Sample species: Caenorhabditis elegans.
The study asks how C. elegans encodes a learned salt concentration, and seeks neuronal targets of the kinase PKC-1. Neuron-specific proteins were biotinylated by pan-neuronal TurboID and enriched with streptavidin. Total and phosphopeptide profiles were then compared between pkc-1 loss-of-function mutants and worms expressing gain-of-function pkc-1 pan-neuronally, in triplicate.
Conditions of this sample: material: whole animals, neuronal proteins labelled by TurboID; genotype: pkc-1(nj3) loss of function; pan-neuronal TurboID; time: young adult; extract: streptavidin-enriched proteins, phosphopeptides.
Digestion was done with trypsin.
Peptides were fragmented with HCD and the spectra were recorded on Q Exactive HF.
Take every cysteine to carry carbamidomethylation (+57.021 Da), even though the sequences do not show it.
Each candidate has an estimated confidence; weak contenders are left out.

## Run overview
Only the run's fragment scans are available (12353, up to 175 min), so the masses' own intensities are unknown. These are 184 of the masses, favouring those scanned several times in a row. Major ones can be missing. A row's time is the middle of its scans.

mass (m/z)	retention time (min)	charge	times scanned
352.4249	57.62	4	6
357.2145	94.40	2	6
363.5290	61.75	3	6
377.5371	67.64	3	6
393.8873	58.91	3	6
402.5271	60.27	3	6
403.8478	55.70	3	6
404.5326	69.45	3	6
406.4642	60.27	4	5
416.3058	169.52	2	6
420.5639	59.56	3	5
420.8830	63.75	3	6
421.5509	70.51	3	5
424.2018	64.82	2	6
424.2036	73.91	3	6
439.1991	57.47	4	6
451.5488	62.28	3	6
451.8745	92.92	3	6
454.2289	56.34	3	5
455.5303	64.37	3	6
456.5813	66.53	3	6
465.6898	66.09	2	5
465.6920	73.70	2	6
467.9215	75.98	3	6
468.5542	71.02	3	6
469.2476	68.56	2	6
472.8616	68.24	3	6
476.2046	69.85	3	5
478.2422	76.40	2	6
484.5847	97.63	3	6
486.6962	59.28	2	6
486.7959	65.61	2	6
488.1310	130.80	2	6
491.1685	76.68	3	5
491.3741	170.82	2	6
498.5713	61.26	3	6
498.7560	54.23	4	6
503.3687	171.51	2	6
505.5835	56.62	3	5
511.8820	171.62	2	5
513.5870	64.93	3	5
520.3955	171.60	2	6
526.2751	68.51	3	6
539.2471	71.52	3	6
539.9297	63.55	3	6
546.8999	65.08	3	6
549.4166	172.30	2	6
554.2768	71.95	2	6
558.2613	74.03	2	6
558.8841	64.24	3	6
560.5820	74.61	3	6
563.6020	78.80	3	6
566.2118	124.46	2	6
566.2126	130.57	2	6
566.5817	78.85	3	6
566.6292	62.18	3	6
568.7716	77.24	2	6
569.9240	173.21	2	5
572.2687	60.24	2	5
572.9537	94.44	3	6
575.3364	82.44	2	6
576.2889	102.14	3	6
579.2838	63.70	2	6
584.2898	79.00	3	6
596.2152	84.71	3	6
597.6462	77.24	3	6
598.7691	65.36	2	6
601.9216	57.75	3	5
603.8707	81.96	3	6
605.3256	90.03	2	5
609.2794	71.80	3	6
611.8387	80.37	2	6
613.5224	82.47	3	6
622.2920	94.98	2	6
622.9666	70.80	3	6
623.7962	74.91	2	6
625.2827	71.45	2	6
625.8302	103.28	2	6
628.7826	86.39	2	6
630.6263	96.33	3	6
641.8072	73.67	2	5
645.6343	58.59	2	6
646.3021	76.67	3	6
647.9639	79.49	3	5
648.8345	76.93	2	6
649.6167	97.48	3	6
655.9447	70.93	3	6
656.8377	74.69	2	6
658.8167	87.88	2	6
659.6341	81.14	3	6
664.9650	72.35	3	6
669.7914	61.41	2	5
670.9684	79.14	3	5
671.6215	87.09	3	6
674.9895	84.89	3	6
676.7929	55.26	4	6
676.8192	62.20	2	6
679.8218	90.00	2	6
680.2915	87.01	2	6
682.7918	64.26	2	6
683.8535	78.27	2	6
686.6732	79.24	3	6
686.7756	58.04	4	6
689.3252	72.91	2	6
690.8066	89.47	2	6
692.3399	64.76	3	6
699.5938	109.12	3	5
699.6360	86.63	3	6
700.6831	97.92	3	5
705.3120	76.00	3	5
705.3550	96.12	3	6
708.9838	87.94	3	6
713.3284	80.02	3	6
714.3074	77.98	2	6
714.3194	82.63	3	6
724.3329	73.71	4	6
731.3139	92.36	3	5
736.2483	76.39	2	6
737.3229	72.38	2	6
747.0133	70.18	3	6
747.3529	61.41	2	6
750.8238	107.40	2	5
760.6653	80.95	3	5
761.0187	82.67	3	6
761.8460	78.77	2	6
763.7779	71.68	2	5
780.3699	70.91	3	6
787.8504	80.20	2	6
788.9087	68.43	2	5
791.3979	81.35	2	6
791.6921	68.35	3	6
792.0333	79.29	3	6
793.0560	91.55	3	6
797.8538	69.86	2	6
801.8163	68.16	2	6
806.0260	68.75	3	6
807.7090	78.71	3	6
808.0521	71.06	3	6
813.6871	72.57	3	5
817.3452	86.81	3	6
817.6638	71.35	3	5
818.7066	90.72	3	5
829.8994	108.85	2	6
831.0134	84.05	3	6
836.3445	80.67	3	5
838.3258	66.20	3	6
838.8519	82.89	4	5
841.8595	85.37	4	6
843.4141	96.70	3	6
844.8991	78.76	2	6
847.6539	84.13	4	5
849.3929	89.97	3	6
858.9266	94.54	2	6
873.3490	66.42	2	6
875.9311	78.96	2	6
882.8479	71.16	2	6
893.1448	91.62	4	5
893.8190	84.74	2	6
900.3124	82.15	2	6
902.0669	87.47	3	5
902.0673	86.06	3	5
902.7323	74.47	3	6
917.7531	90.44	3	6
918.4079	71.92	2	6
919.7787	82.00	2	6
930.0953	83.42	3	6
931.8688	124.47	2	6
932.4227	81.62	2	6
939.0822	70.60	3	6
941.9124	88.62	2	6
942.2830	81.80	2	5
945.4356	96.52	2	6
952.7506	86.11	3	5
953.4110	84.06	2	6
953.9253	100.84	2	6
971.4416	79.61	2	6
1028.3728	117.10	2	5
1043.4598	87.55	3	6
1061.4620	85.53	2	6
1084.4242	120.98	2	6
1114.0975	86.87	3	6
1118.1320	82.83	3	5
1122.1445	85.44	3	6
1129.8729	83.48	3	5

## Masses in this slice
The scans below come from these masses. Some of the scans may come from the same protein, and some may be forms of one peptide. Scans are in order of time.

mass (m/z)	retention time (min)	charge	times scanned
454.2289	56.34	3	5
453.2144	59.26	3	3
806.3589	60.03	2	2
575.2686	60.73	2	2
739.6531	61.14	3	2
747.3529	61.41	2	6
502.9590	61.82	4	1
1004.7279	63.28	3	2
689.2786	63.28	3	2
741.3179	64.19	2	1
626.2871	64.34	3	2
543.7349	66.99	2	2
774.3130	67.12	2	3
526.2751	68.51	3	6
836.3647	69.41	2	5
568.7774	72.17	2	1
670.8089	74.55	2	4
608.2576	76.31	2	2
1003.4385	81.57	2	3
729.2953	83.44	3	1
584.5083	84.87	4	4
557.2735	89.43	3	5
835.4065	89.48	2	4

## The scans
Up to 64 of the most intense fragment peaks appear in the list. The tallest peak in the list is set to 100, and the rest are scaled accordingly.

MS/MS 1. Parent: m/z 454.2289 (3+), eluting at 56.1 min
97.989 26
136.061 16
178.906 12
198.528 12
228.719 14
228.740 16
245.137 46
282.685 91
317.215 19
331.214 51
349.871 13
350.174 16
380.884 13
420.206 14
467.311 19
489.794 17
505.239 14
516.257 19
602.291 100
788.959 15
Fragment ions: no assignments
Suggested sequence: none found

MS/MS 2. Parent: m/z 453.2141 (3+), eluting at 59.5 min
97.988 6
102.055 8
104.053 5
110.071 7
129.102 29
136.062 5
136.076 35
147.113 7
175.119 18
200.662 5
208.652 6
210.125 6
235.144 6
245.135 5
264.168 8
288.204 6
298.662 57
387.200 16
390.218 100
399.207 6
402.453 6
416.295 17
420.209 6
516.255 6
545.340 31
Fragment ions:
147.113 → y1
416.295 → y3
208.652 → y3^2
545.340 → y4
420.209 → y6^2
129.102 → y1-H2O
264.168 → y4-H2O^2
102.055 → Imm-E
104.053 → Imm-M
Suggested sequence: TMASQM(ox)M(ox)ERLK (35%); else TM(ox)ASQM(ox)MERLK (10%); else TM(ox)ASQMM(ox)ERLK (5%); else another sequence or form (50%)
The site of the modification is ambiguous.
From: Mos1 transposase HTH domain-containing protein (CELE_Y75B12B.1, H2KMK2), if the peptide is right

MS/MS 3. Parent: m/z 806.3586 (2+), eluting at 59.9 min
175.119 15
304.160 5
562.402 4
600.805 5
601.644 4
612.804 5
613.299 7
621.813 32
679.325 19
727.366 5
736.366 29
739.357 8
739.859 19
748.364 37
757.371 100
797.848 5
Fragment ions: no assignments
Suggested sequence: no peptide assigned

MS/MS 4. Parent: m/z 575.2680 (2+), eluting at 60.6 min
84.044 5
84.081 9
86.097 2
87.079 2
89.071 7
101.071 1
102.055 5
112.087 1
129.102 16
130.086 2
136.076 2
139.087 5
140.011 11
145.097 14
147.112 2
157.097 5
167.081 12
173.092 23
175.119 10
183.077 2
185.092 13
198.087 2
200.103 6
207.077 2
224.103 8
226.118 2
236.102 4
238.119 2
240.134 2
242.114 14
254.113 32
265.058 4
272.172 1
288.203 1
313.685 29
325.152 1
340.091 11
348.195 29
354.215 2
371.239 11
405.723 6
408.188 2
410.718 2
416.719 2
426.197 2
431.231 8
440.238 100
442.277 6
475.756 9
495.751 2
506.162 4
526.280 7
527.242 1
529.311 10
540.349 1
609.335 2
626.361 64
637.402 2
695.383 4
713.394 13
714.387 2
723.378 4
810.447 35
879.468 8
Fragment ions:
175.119 → y1
371.239 → y3
442.277 → y4
529.311 → y5
626.361 → y6
313.685 → y6^2
713.394 → y7
810.447 → y8
405.723 → y8^2
173.092 → b2
340.091 → b3
354.215 → y3-NH3
609.335 → y6-NH3
695.383 → y7-H2O
348.195 → y7-H2O^2
879.468 → y9-H3PO4
440.238 → y9-H3PO4^2
475.756 → y10-H3PO4^2
242.114 → b3-H3PO4
426.197 → b5-H3PO4
506.162 → b5-H2O
145.097 → a2
526.280 → precursor-H3PO4^2
157.097 → PS-CO internal
167.081 → PS-H2O internal
185.092 → PS internal
265.058 → S(ph)P internal
112.087 → Imm-R-NH3
Suggested sequence: TAS(ph)PSPSAPVR (99%)
From: Hemiasterlin resistant protein 1 (har-1, Q09254)

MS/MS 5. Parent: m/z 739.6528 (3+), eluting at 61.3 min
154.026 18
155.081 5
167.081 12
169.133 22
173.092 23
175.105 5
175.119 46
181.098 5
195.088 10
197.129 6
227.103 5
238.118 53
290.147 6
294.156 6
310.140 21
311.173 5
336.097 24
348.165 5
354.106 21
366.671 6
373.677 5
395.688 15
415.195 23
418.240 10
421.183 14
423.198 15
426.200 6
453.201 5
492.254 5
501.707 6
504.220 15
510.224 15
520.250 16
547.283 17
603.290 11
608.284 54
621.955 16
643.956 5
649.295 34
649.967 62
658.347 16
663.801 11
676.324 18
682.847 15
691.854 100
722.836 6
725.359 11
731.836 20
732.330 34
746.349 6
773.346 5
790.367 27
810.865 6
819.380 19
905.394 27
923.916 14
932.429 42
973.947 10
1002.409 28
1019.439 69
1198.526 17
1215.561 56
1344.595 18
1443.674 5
Fragment ions:
175.119 → y1
290.147 → y2
418.240 → y3
547.283 → y4
676.324 → y5
790.367 → y6
395.688 → y6^2
905.394 → y7
453.201 → y7^2
1019.439 → y8
510.224 → y8^2
1215.561 → y10
608.284 → y10^2
1344.595 → y11
1443.674 → y12
819.380 → y14^2
932.429 → y16^2
621.955 → y16^3
173.092 → b2
354.106 → b3
501.707 → b9^2
1198.526 → b11
773.346 → y6-NH3
663.801 → y11-H2O^2
810.865 → y14-NH3^2
923.916 → y16-NH3^2
973.947 → y17-H3PO4^2
155.081 → b2-H2O
336.097 → b3-H2O
169.133 → PV-CO internal
195.088 → GH internal
197.129 → PV internal
227.103 → PE internal
294.156 → GHV internal
311.173 → PVN internal
421.183 → PEGH internal
423.198 → EGHV internal
426.200 → PVND internal
520.250 → PEGHV internal
649.295 → PEGHVE internal
Suggested sequence: ATT(ph)PEGHVEPVNDNEEKDR (99%)
From: Calponin-homology (CH) domain-containing protein (fln-2, D0VWL6)

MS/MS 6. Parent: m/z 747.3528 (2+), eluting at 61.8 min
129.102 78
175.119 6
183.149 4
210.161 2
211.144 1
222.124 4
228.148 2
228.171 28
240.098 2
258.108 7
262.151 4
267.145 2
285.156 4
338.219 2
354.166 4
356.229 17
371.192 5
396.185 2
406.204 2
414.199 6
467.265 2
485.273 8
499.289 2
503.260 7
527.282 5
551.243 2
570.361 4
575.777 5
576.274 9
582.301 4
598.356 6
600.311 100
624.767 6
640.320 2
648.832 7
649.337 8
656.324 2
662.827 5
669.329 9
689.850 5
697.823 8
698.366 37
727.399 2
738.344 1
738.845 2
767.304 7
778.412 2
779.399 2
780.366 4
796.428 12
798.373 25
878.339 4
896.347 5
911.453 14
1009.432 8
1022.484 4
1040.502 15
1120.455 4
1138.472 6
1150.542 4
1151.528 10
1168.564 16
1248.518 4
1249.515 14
Fragment ions:
175.119 → y1
262.151 → y2
406.204 → y4
503.260 → y5
600.311 → y6
767.304 → y7
896.347 → y8
1009.432 → y9
1138.472 → y10
697.823 → y12^2
228.171 → b2
356.229 → b3
485.273 → b4
598.356 → b5
727.399 → b6
582.301 → y6-H2O
669.329 → y7-H3PO4
798.373 → y8-H3PO4
878.339 → y8-H2O
911.453 → y9-H3PO4
1040.502 → y10-H3PO4
1120.455 → y10-H2O
1168.564 → y11-H3PO4
1248.518 → y11-H2O
1249.515 → y11-NH3
624.767 → y11-H2O^2
648.832 → y12-H3PO4^2
210.161 → b2-H2O
211.144 → b2-NH3
338.219 → b3-H2O
467.265 → b4-H2O
796.428 → b7-H3PO4
570.361 → a5
698.366 → precursor-H3PO4^2
738.344 → precursor-H2O^2
738.845 → precursor-NH3^2
240.098 → QE-H2O internal
258.108 → QE internal
371.192 → QEI internal
499.289 → KQEI internal
649.337 → y12-H3PO4^2+i
Suggested sequence: VKQEIES(ph)PPGSSR (99%)
From: MADF domain-containing protein (C06A6.2, H2KYH8)

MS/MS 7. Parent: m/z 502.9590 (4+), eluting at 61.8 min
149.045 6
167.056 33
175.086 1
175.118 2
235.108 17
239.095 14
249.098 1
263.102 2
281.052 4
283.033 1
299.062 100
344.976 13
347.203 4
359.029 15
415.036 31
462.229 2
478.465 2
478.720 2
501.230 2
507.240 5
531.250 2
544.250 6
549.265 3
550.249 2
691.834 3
Fragment ions:
175.118 → y1
347.203 → y3
462.229 → y4
549.265 → y5
263.102 → b2
531.250 → y5-H2O
235.108 → a2
478.465 → precursor-H3PO4^4
478.720 → precursor-H3PO4^4+i
Suggested sequence: DFEHENVRS(ph)EHSDATR (70%); else DFEHENVRSEHS(ph)DATR (20%)
The site of the modification is ambiguous.
From: RAVE complex protein Rav1 C-terminal domain-containing protein (rbc-1, A0A4V0IKJ4)

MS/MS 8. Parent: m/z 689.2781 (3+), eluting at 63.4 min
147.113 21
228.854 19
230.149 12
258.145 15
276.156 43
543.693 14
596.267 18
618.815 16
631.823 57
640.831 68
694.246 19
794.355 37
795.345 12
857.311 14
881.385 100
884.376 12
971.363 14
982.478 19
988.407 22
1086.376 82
Fragment ions:
147.113 → y1
276.156 → y2
794.355 → y7
881.385 → y8
694.246 → b6
857.311 → b7
1086.376 → b9
543.693 → b9^2
258.145 → y2-H2O
596.267 → b6-H3PO4
988.407 → b9-H3PO4
Suggested sequence: KGDS(ph)PEYNDVSSTSNEEK (90%)
From: Serine/threonine-protein phosphatase 4 regulatory subunit 3-like central domain-containing protein (smk-1, H2KYN6)

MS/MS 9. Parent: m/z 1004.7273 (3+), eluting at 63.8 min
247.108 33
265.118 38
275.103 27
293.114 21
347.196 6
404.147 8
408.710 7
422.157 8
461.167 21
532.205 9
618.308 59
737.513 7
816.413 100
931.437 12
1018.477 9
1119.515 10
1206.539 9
Fragment ions:
347.196 → y3
618.308 → y6
816.413 → y8
408.710 → y8^2
931.437 → y9
1018.477 → y10
1119.515 → y11
1206.539 → y12
293.114 → b2
422.157 → b3
275.103 → b2-H2O
404.147 → b3-H2O
461.167 → b4-H2O
532.205 → b5-H2O
265.118 → a2
Suggested sequence: EYEGAEENSDEKS(ph)EESTSDPTPSSEAK (40%); else EYEGAEENS(ph)DEKSEESTSDPTPSSEAK (35%); else EYEGAEENSDEKSEES(ph)TSDPTPSSEAK (10%)
The site of the modification is ambiguous.
From: Protein MAK10 homolog (natc-1, O17003)

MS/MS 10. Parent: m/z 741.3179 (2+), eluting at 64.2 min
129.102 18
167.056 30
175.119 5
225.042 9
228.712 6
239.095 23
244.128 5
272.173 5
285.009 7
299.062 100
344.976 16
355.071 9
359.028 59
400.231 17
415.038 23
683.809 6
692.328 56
Fragment ions:
175.119 → y1
272.173 → y2
400.231 → y3
244.128 → b2
692.328 → precursor-H3PO4^2
Suggested sequence: KDDDGGVIS(ph)DQPR (90%)
From: Synaptosomal-associated protein (ric-4, O62414)

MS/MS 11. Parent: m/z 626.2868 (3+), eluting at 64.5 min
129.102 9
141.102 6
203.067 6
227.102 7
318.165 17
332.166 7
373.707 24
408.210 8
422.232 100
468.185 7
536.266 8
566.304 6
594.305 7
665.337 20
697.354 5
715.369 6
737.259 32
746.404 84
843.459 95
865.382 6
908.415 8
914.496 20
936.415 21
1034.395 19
Fragment ions:
408.210 → y4
536.266 → y5
746.404 → y7
373.707 → y7^2
843.459 → y8
422.232 → y8^2
914.496 → y9
203.067 → b2
737.259 → b6
1034.395 → b9
129.102 → y1-H2O
697.354 → y13-NH3^2
865.382 → b8-H3PO4
936.415 → b9-H3PO4
227.102 → PE internal
665.337 → PRNPEA internal
Suggested sequence: DSS(ph)PRNPEAPPIQSSSK (85%); else another sequence or form (15%)
From: Serine/threonine-protein kinase sel-5 (sel-5, G5ECQ3)

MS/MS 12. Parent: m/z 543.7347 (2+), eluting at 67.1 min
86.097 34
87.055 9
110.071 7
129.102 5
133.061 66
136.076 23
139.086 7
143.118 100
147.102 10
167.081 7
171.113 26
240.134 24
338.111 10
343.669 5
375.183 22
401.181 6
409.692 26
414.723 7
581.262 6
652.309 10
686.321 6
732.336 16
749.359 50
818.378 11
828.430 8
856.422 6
Fragment ions:
133.061 → y1
581.262 → y4
652.309 → y5
749.359 → y6
375.183 → y6^2
171.113 → b2
338.111 → b3
732.336 → y6-NH3
818.378 → y7-H3PO4
409.692 → y7-H3PO4^2
240.134 → b3-H3PO4
143.118 → a2
86.097 → Imm-L/I
87.055 → Imm-N
136.076 → Imm-Y
Suggested sequence: GIS(ph)PAREYN (99%)
From: Serine/threonine-protein kinase RIO3 (riok-3, P34649)

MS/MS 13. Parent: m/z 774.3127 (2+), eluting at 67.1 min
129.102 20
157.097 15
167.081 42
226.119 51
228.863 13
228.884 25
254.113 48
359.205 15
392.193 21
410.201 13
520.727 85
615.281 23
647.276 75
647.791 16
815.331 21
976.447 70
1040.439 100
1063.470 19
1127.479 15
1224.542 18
Fragment ions:
815.331 → y6
1040.439 → y9
520.727 → y9^2
1127.479 → y10
1224.542 → y11
157.097 → b2
359.205 → y3-CH4SO
976.447 → y9-CH4SO
647.276 → y12-H3PO4^2
226.119 → b3-H3PO4
410.201 → b5-H3PO4
129.102 → a2
Suggested sequence: GVS(ph)PSPGAYNDTM(ox)R (90%)
From: Protein unc-112 (unc-112, Q18685)

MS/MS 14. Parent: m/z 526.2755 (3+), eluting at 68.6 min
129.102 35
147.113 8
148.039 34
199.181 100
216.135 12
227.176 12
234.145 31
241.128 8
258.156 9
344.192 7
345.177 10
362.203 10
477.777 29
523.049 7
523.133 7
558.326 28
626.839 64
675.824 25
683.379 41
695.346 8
Fragment ions:
147.113 → y1
234.145 → y2
362.203 → y3
558.326 → y5
675.824 → y12^2
227.176 → b2
129.102 → y1-H2O
216.135 → y2-H2O
344.192 → y3-H2O
345.177 → y3-NH3
626.839 → y12-H3PO4^2
683.379 → y13-H3PO4^2
199.181 → a2
258.156 → TR internal
Suggested sequence: LLTRPEAAS(ph)PVQSK (85%); else LLT(ph)RPEAASPVQSK (5%)
The site of the modification is ambiguous.
From: CCR4-NOT transcription complex subunit let-711 (let-711, Q20937)

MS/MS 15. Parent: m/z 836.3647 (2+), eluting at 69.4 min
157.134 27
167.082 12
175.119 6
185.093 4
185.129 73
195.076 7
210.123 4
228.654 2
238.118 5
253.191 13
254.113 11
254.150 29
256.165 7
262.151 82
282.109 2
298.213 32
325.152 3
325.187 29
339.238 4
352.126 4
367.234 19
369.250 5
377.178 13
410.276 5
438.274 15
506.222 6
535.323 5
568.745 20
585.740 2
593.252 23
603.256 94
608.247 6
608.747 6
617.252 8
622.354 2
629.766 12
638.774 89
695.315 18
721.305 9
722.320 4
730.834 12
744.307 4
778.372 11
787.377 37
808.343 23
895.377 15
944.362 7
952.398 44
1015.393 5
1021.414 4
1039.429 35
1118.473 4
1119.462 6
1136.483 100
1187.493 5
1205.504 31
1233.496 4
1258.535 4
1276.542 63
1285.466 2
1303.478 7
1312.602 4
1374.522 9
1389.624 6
Fragment ions:
175.119 → y1
262.151 → y2
377.178 → y3
506.222 → y4
593.252 → y5
721.305 → y6
808.343 → y7
895.377 → y8
952.398 → y9
1039.429 → y10
1136.483 → y11
568.745 → y11^2
1303.478 → y12
1374.522 → y13
744.307 → y14^2
185.129 → b2
298.213 → b3
369.250 → b4
1021.414 → y10-H2O
1118.473 → y11-H2O
1119.462 → y11-NH3
1205.504 → y12-H3PO4
1285.466 → y12-H2O
603.256 → y12-H3PO4^2
1276.542 → y13-H3PO4
638.774 → y13-H3PO4^2
1389.624 → y14-H3PO4
695.315 → y14-H3PO4^2
730.834 → y15-H3PO4^2
438.274 → b5-H3PO4
535.323 → b6-H3PO4
622.354 → b7-H3PO4
1312.602 → b14-H3PO4
157.134 → a2
787.377 → precursor-H3PO4^2
167.082 → PS-H2O internal
185.093 → PS internal
256.165 → AIA internal
352.126 → IAS(ph) internal
Suggested sequence: LAIAS(ph)PSGSSQSEDSR (99%)
From: MADF domain-containing protein (C06A6.2, H2KYH8)

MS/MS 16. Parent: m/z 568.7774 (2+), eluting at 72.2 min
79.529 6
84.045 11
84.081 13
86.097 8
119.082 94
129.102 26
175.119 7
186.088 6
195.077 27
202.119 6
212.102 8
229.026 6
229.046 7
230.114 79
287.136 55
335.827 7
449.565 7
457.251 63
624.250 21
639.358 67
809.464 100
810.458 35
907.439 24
Fragment ions:
175.119 → y1
457.251 → y4
624.250 → y5
907.439 → y8
230.114 → b2
287.136 → b3
639.358 → y6-H3PO4
809.464 → y8-H3PO4
212.102 → b2-H2O
202.119 → a2
186.088 → QG internal
84.045 → Imm-Q-NH3
86.097 → Imm-L/I
Suggested sequence: TQGILS(ph)PGQR (99%)
From: PDZ and LIM domain protein Zasp (alp-1, G5EFL5)

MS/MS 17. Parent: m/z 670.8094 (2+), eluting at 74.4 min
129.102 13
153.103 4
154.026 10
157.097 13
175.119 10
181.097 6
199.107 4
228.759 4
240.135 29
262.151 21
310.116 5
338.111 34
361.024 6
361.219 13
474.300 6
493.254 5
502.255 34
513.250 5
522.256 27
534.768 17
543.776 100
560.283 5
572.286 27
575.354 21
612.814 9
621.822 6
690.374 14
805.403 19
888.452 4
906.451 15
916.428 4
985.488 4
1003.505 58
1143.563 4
Fragment ions:
175.119 → y1
262.151 → y2
361.219 → y3
474.300 → y4
575.354 → y5
690.374 → y6
805.403 → y7
906.451 → y8
1003.505 → y9
502.255 → y9^2
157.097 → b2
338.111 → b3
985.488 → y9-H2O
493.254 → y9-H2O^2
543.776 → y10-H3PO4^2
1143.563 → y11-H3PO4
572.286 → y11-H3PO4^2
240.135 → b3-H3PO4
129.102 → a2
310.116 → a3
621.822 → precursor-H3PO4^2
181.097 → PT-H2O internal
199.107 → PT internal
Suggested sequence: VGT(ph)PTDDTIVSR (99%)
From: Tumor protein p53-inducible protein 11 (CELE_Y9C12A.1, Q9N4P4)

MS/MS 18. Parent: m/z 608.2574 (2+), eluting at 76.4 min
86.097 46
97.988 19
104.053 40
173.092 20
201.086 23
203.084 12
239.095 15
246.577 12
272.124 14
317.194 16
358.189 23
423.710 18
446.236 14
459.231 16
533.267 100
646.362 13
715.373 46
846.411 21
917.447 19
Fragment ions:
317.194 → y3
446.236 → y4
533.267 → y5
201.086 → b2
272.124 → b3
715.373 → y7-H3PO4
358.189 → y7-H3PO4^2
846.411 → y8-H3PO4
423.710 → y8-H3PO4^2
917.447 → y9-H3PO4
459.231 → y9-H3PO4^2
173.092 → a2
203.084 → AM internal
86.097 → Imm-L/I
104.053 → Imm-M
Suggested sequence: EAAMS(ph)ISEAAR (99%)
From: V-type proton ATPase 116 kDa subunit a 3 (vha-6, G5EGP4)

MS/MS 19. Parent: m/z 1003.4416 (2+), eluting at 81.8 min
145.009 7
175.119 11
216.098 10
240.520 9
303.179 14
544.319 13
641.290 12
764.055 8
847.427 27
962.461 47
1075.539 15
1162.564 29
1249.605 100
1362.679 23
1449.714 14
Fragment ions:
175.119 → y1
303.179 → y2
544.319 → y4
847.427 → y7
962.461 → y8
1075.539 → y9
1162.564 → y10
1249.605 → y11
1362.679 → y12
1449.714 → y13
216.098 → b2
Suggested sequence: TNS(ph)SSSISSIDTSDQIQR (55%); else TNSS(ph)SSISSIDTSDQIQR (25%); else TNSSS(ph)SISSIDTSDQIQR (15%)
The site of the modification is ambiguous.
From: Zygote defective protein 9 (zyg-9, G5EEM5)

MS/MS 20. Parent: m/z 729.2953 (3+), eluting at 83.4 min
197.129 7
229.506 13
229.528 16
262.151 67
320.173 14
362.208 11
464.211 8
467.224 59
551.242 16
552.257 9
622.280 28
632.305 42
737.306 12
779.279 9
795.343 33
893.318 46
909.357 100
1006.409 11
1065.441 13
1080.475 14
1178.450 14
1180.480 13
Fragment ions:
262.151 → y2
464.211 → y4
551.242 → y5
622.280 → y6
737.306 → y7
909.357 → y9
1065.441 → y11
1180.480 → y12
320.173 → b2
779.279 → b5
893.318 → b6
1006.409 → b7
1178.450 → b9
552.257 → b4-H3PO4
795.343 → b6-H3PO4
1080.475 → b9-H3PO4
Suggested sequence: RYS(ph)YENIDGVGDDASSDSR (99%)
From: Serine/threonine-protein kinase sel-5 (sel-5, G5ECQ3)

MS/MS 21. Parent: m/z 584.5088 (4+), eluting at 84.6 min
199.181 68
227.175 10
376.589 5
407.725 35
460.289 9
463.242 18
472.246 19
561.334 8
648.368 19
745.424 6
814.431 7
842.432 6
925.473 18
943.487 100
Fragment ions: no assignments
Suggested sequence: not identified

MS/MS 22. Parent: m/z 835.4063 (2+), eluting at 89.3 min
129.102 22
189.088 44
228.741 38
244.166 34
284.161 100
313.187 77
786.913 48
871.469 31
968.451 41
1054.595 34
Fragment ions:
244.166 → y2
968.451 → y8
189.088 → b2
129.102 → y1-H2O
313.187 → y3-H3PO4
1054.595 → y10-H3PO4
284.161 → b3-H2O
Suggested sequence: STLSEALNVDTKS(ph)PK (85%); else another sequence or form (15%)
From: BSD domain-containing protein (CELE_Y97E10AR.6, Q965R9)

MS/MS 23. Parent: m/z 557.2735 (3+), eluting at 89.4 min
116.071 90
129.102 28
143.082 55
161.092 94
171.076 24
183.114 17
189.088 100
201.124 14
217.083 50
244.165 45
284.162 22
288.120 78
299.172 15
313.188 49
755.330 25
Fragment ions:
244.165 → y2
755.330 → y6
189.088 → b2
129.102 → y1-H2O
313.188 → y3-H3PO4
171.076 → b2-H2O
284.162 → b3-H2O
161.092 → a2
183.114 → LS-H2O internal
201.124 → LS internal
217.083 → SE internal
288.120 → SEA internal
299.172 → ALN internal
Suggested sequence: STLSEALNVDTKS(ph)PK (90%)
From: BSD domain-containing protein (CELE_Y97E10AR.6, Q965R9)

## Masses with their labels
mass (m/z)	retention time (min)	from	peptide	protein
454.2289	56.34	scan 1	unassigned	-
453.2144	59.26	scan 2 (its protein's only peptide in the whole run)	TMASQM(ox)M(ox)ERLK (only a guess)	Mos1 transposase HTH domain-containing protein (H2KMK2), if the peptide is right (rests on one peptide)
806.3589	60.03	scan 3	unassigned	-
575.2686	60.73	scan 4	TAS(ph)PSPSAPVR	har-1
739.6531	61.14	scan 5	ATT(ph)PEGHVEPVNDNEEKDR	fln-2
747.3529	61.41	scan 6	VKQEIES(ph)PPGSSR	C06A6.2
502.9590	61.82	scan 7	DFEHENVRS(ph)EHSDATR (site uncertain)	rbc-1
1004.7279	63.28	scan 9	EYEGAEENSDEKS(ph)EESTSDPTPSSEAK (site uncertain)	natc-1
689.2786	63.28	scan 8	KGDS(ph)PEYNDVSSTSNEEK	smk-1
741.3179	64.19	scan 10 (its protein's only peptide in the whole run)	KDDDGGVIS(ph)DQPR	ric-4 (rests on one peptide)
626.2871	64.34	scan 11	DSS(ph)PRNPEAPPIQSSSK	sel-5
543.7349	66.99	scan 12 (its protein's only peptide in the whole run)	GIS(ph)PAREYN	riok-3 (rests on one peptide)
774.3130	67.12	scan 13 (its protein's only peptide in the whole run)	GVS(ph)PSPGAYNDTM(ox)R	unc-112 (rests on one peptide)
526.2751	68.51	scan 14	LLTRPEAAS(ph)PVQSK (site uncertain)	let-711
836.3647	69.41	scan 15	LAIAS(ph)PSGSSQSEDSR	C06A6.2
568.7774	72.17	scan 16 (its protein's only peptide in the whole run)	TQGILS(ph)PGQR	alp-1 (rests on one peptide)
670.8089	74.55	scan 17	VGT(ph)PTDDTIVSR	Tumor protein p53-inducible protein 11 (Q9N4P4)
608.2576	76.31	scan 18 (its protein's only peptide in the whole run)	EAAMS(ph)ISEAAR	vha-6 (rests on one peptide)
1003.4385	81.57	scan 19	TNS(ph)SSSISSIDTSDQIQR (site uncertain)	zyg-9
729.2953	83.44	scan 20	RYS(ph)YENIDGVGDDASSDSR	sel-5
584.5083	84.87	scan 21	unassigned	-
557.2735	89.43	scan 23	STLSEALNVDTKS(ph)PK	BSD domain-containing protein (Q965R9)
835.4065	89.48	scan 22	STLSEALNVDTKS(ph)PK	BSD domain-containing protein (Q965R9)

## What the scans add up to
- Scans 6 and 15: 2 peptides of MADF domain-containing protein (C06A6.2, H2KYH8). These scans cover residues 367-382 and 461-473 of its 666 residues.
- Scans 11 and 20: 2 peptides of Serine/threonine-protein kinase sel-5 (sel-5, G5ECQ3). These scans cover residues 358-374 and 706-724 of its 1077 residues.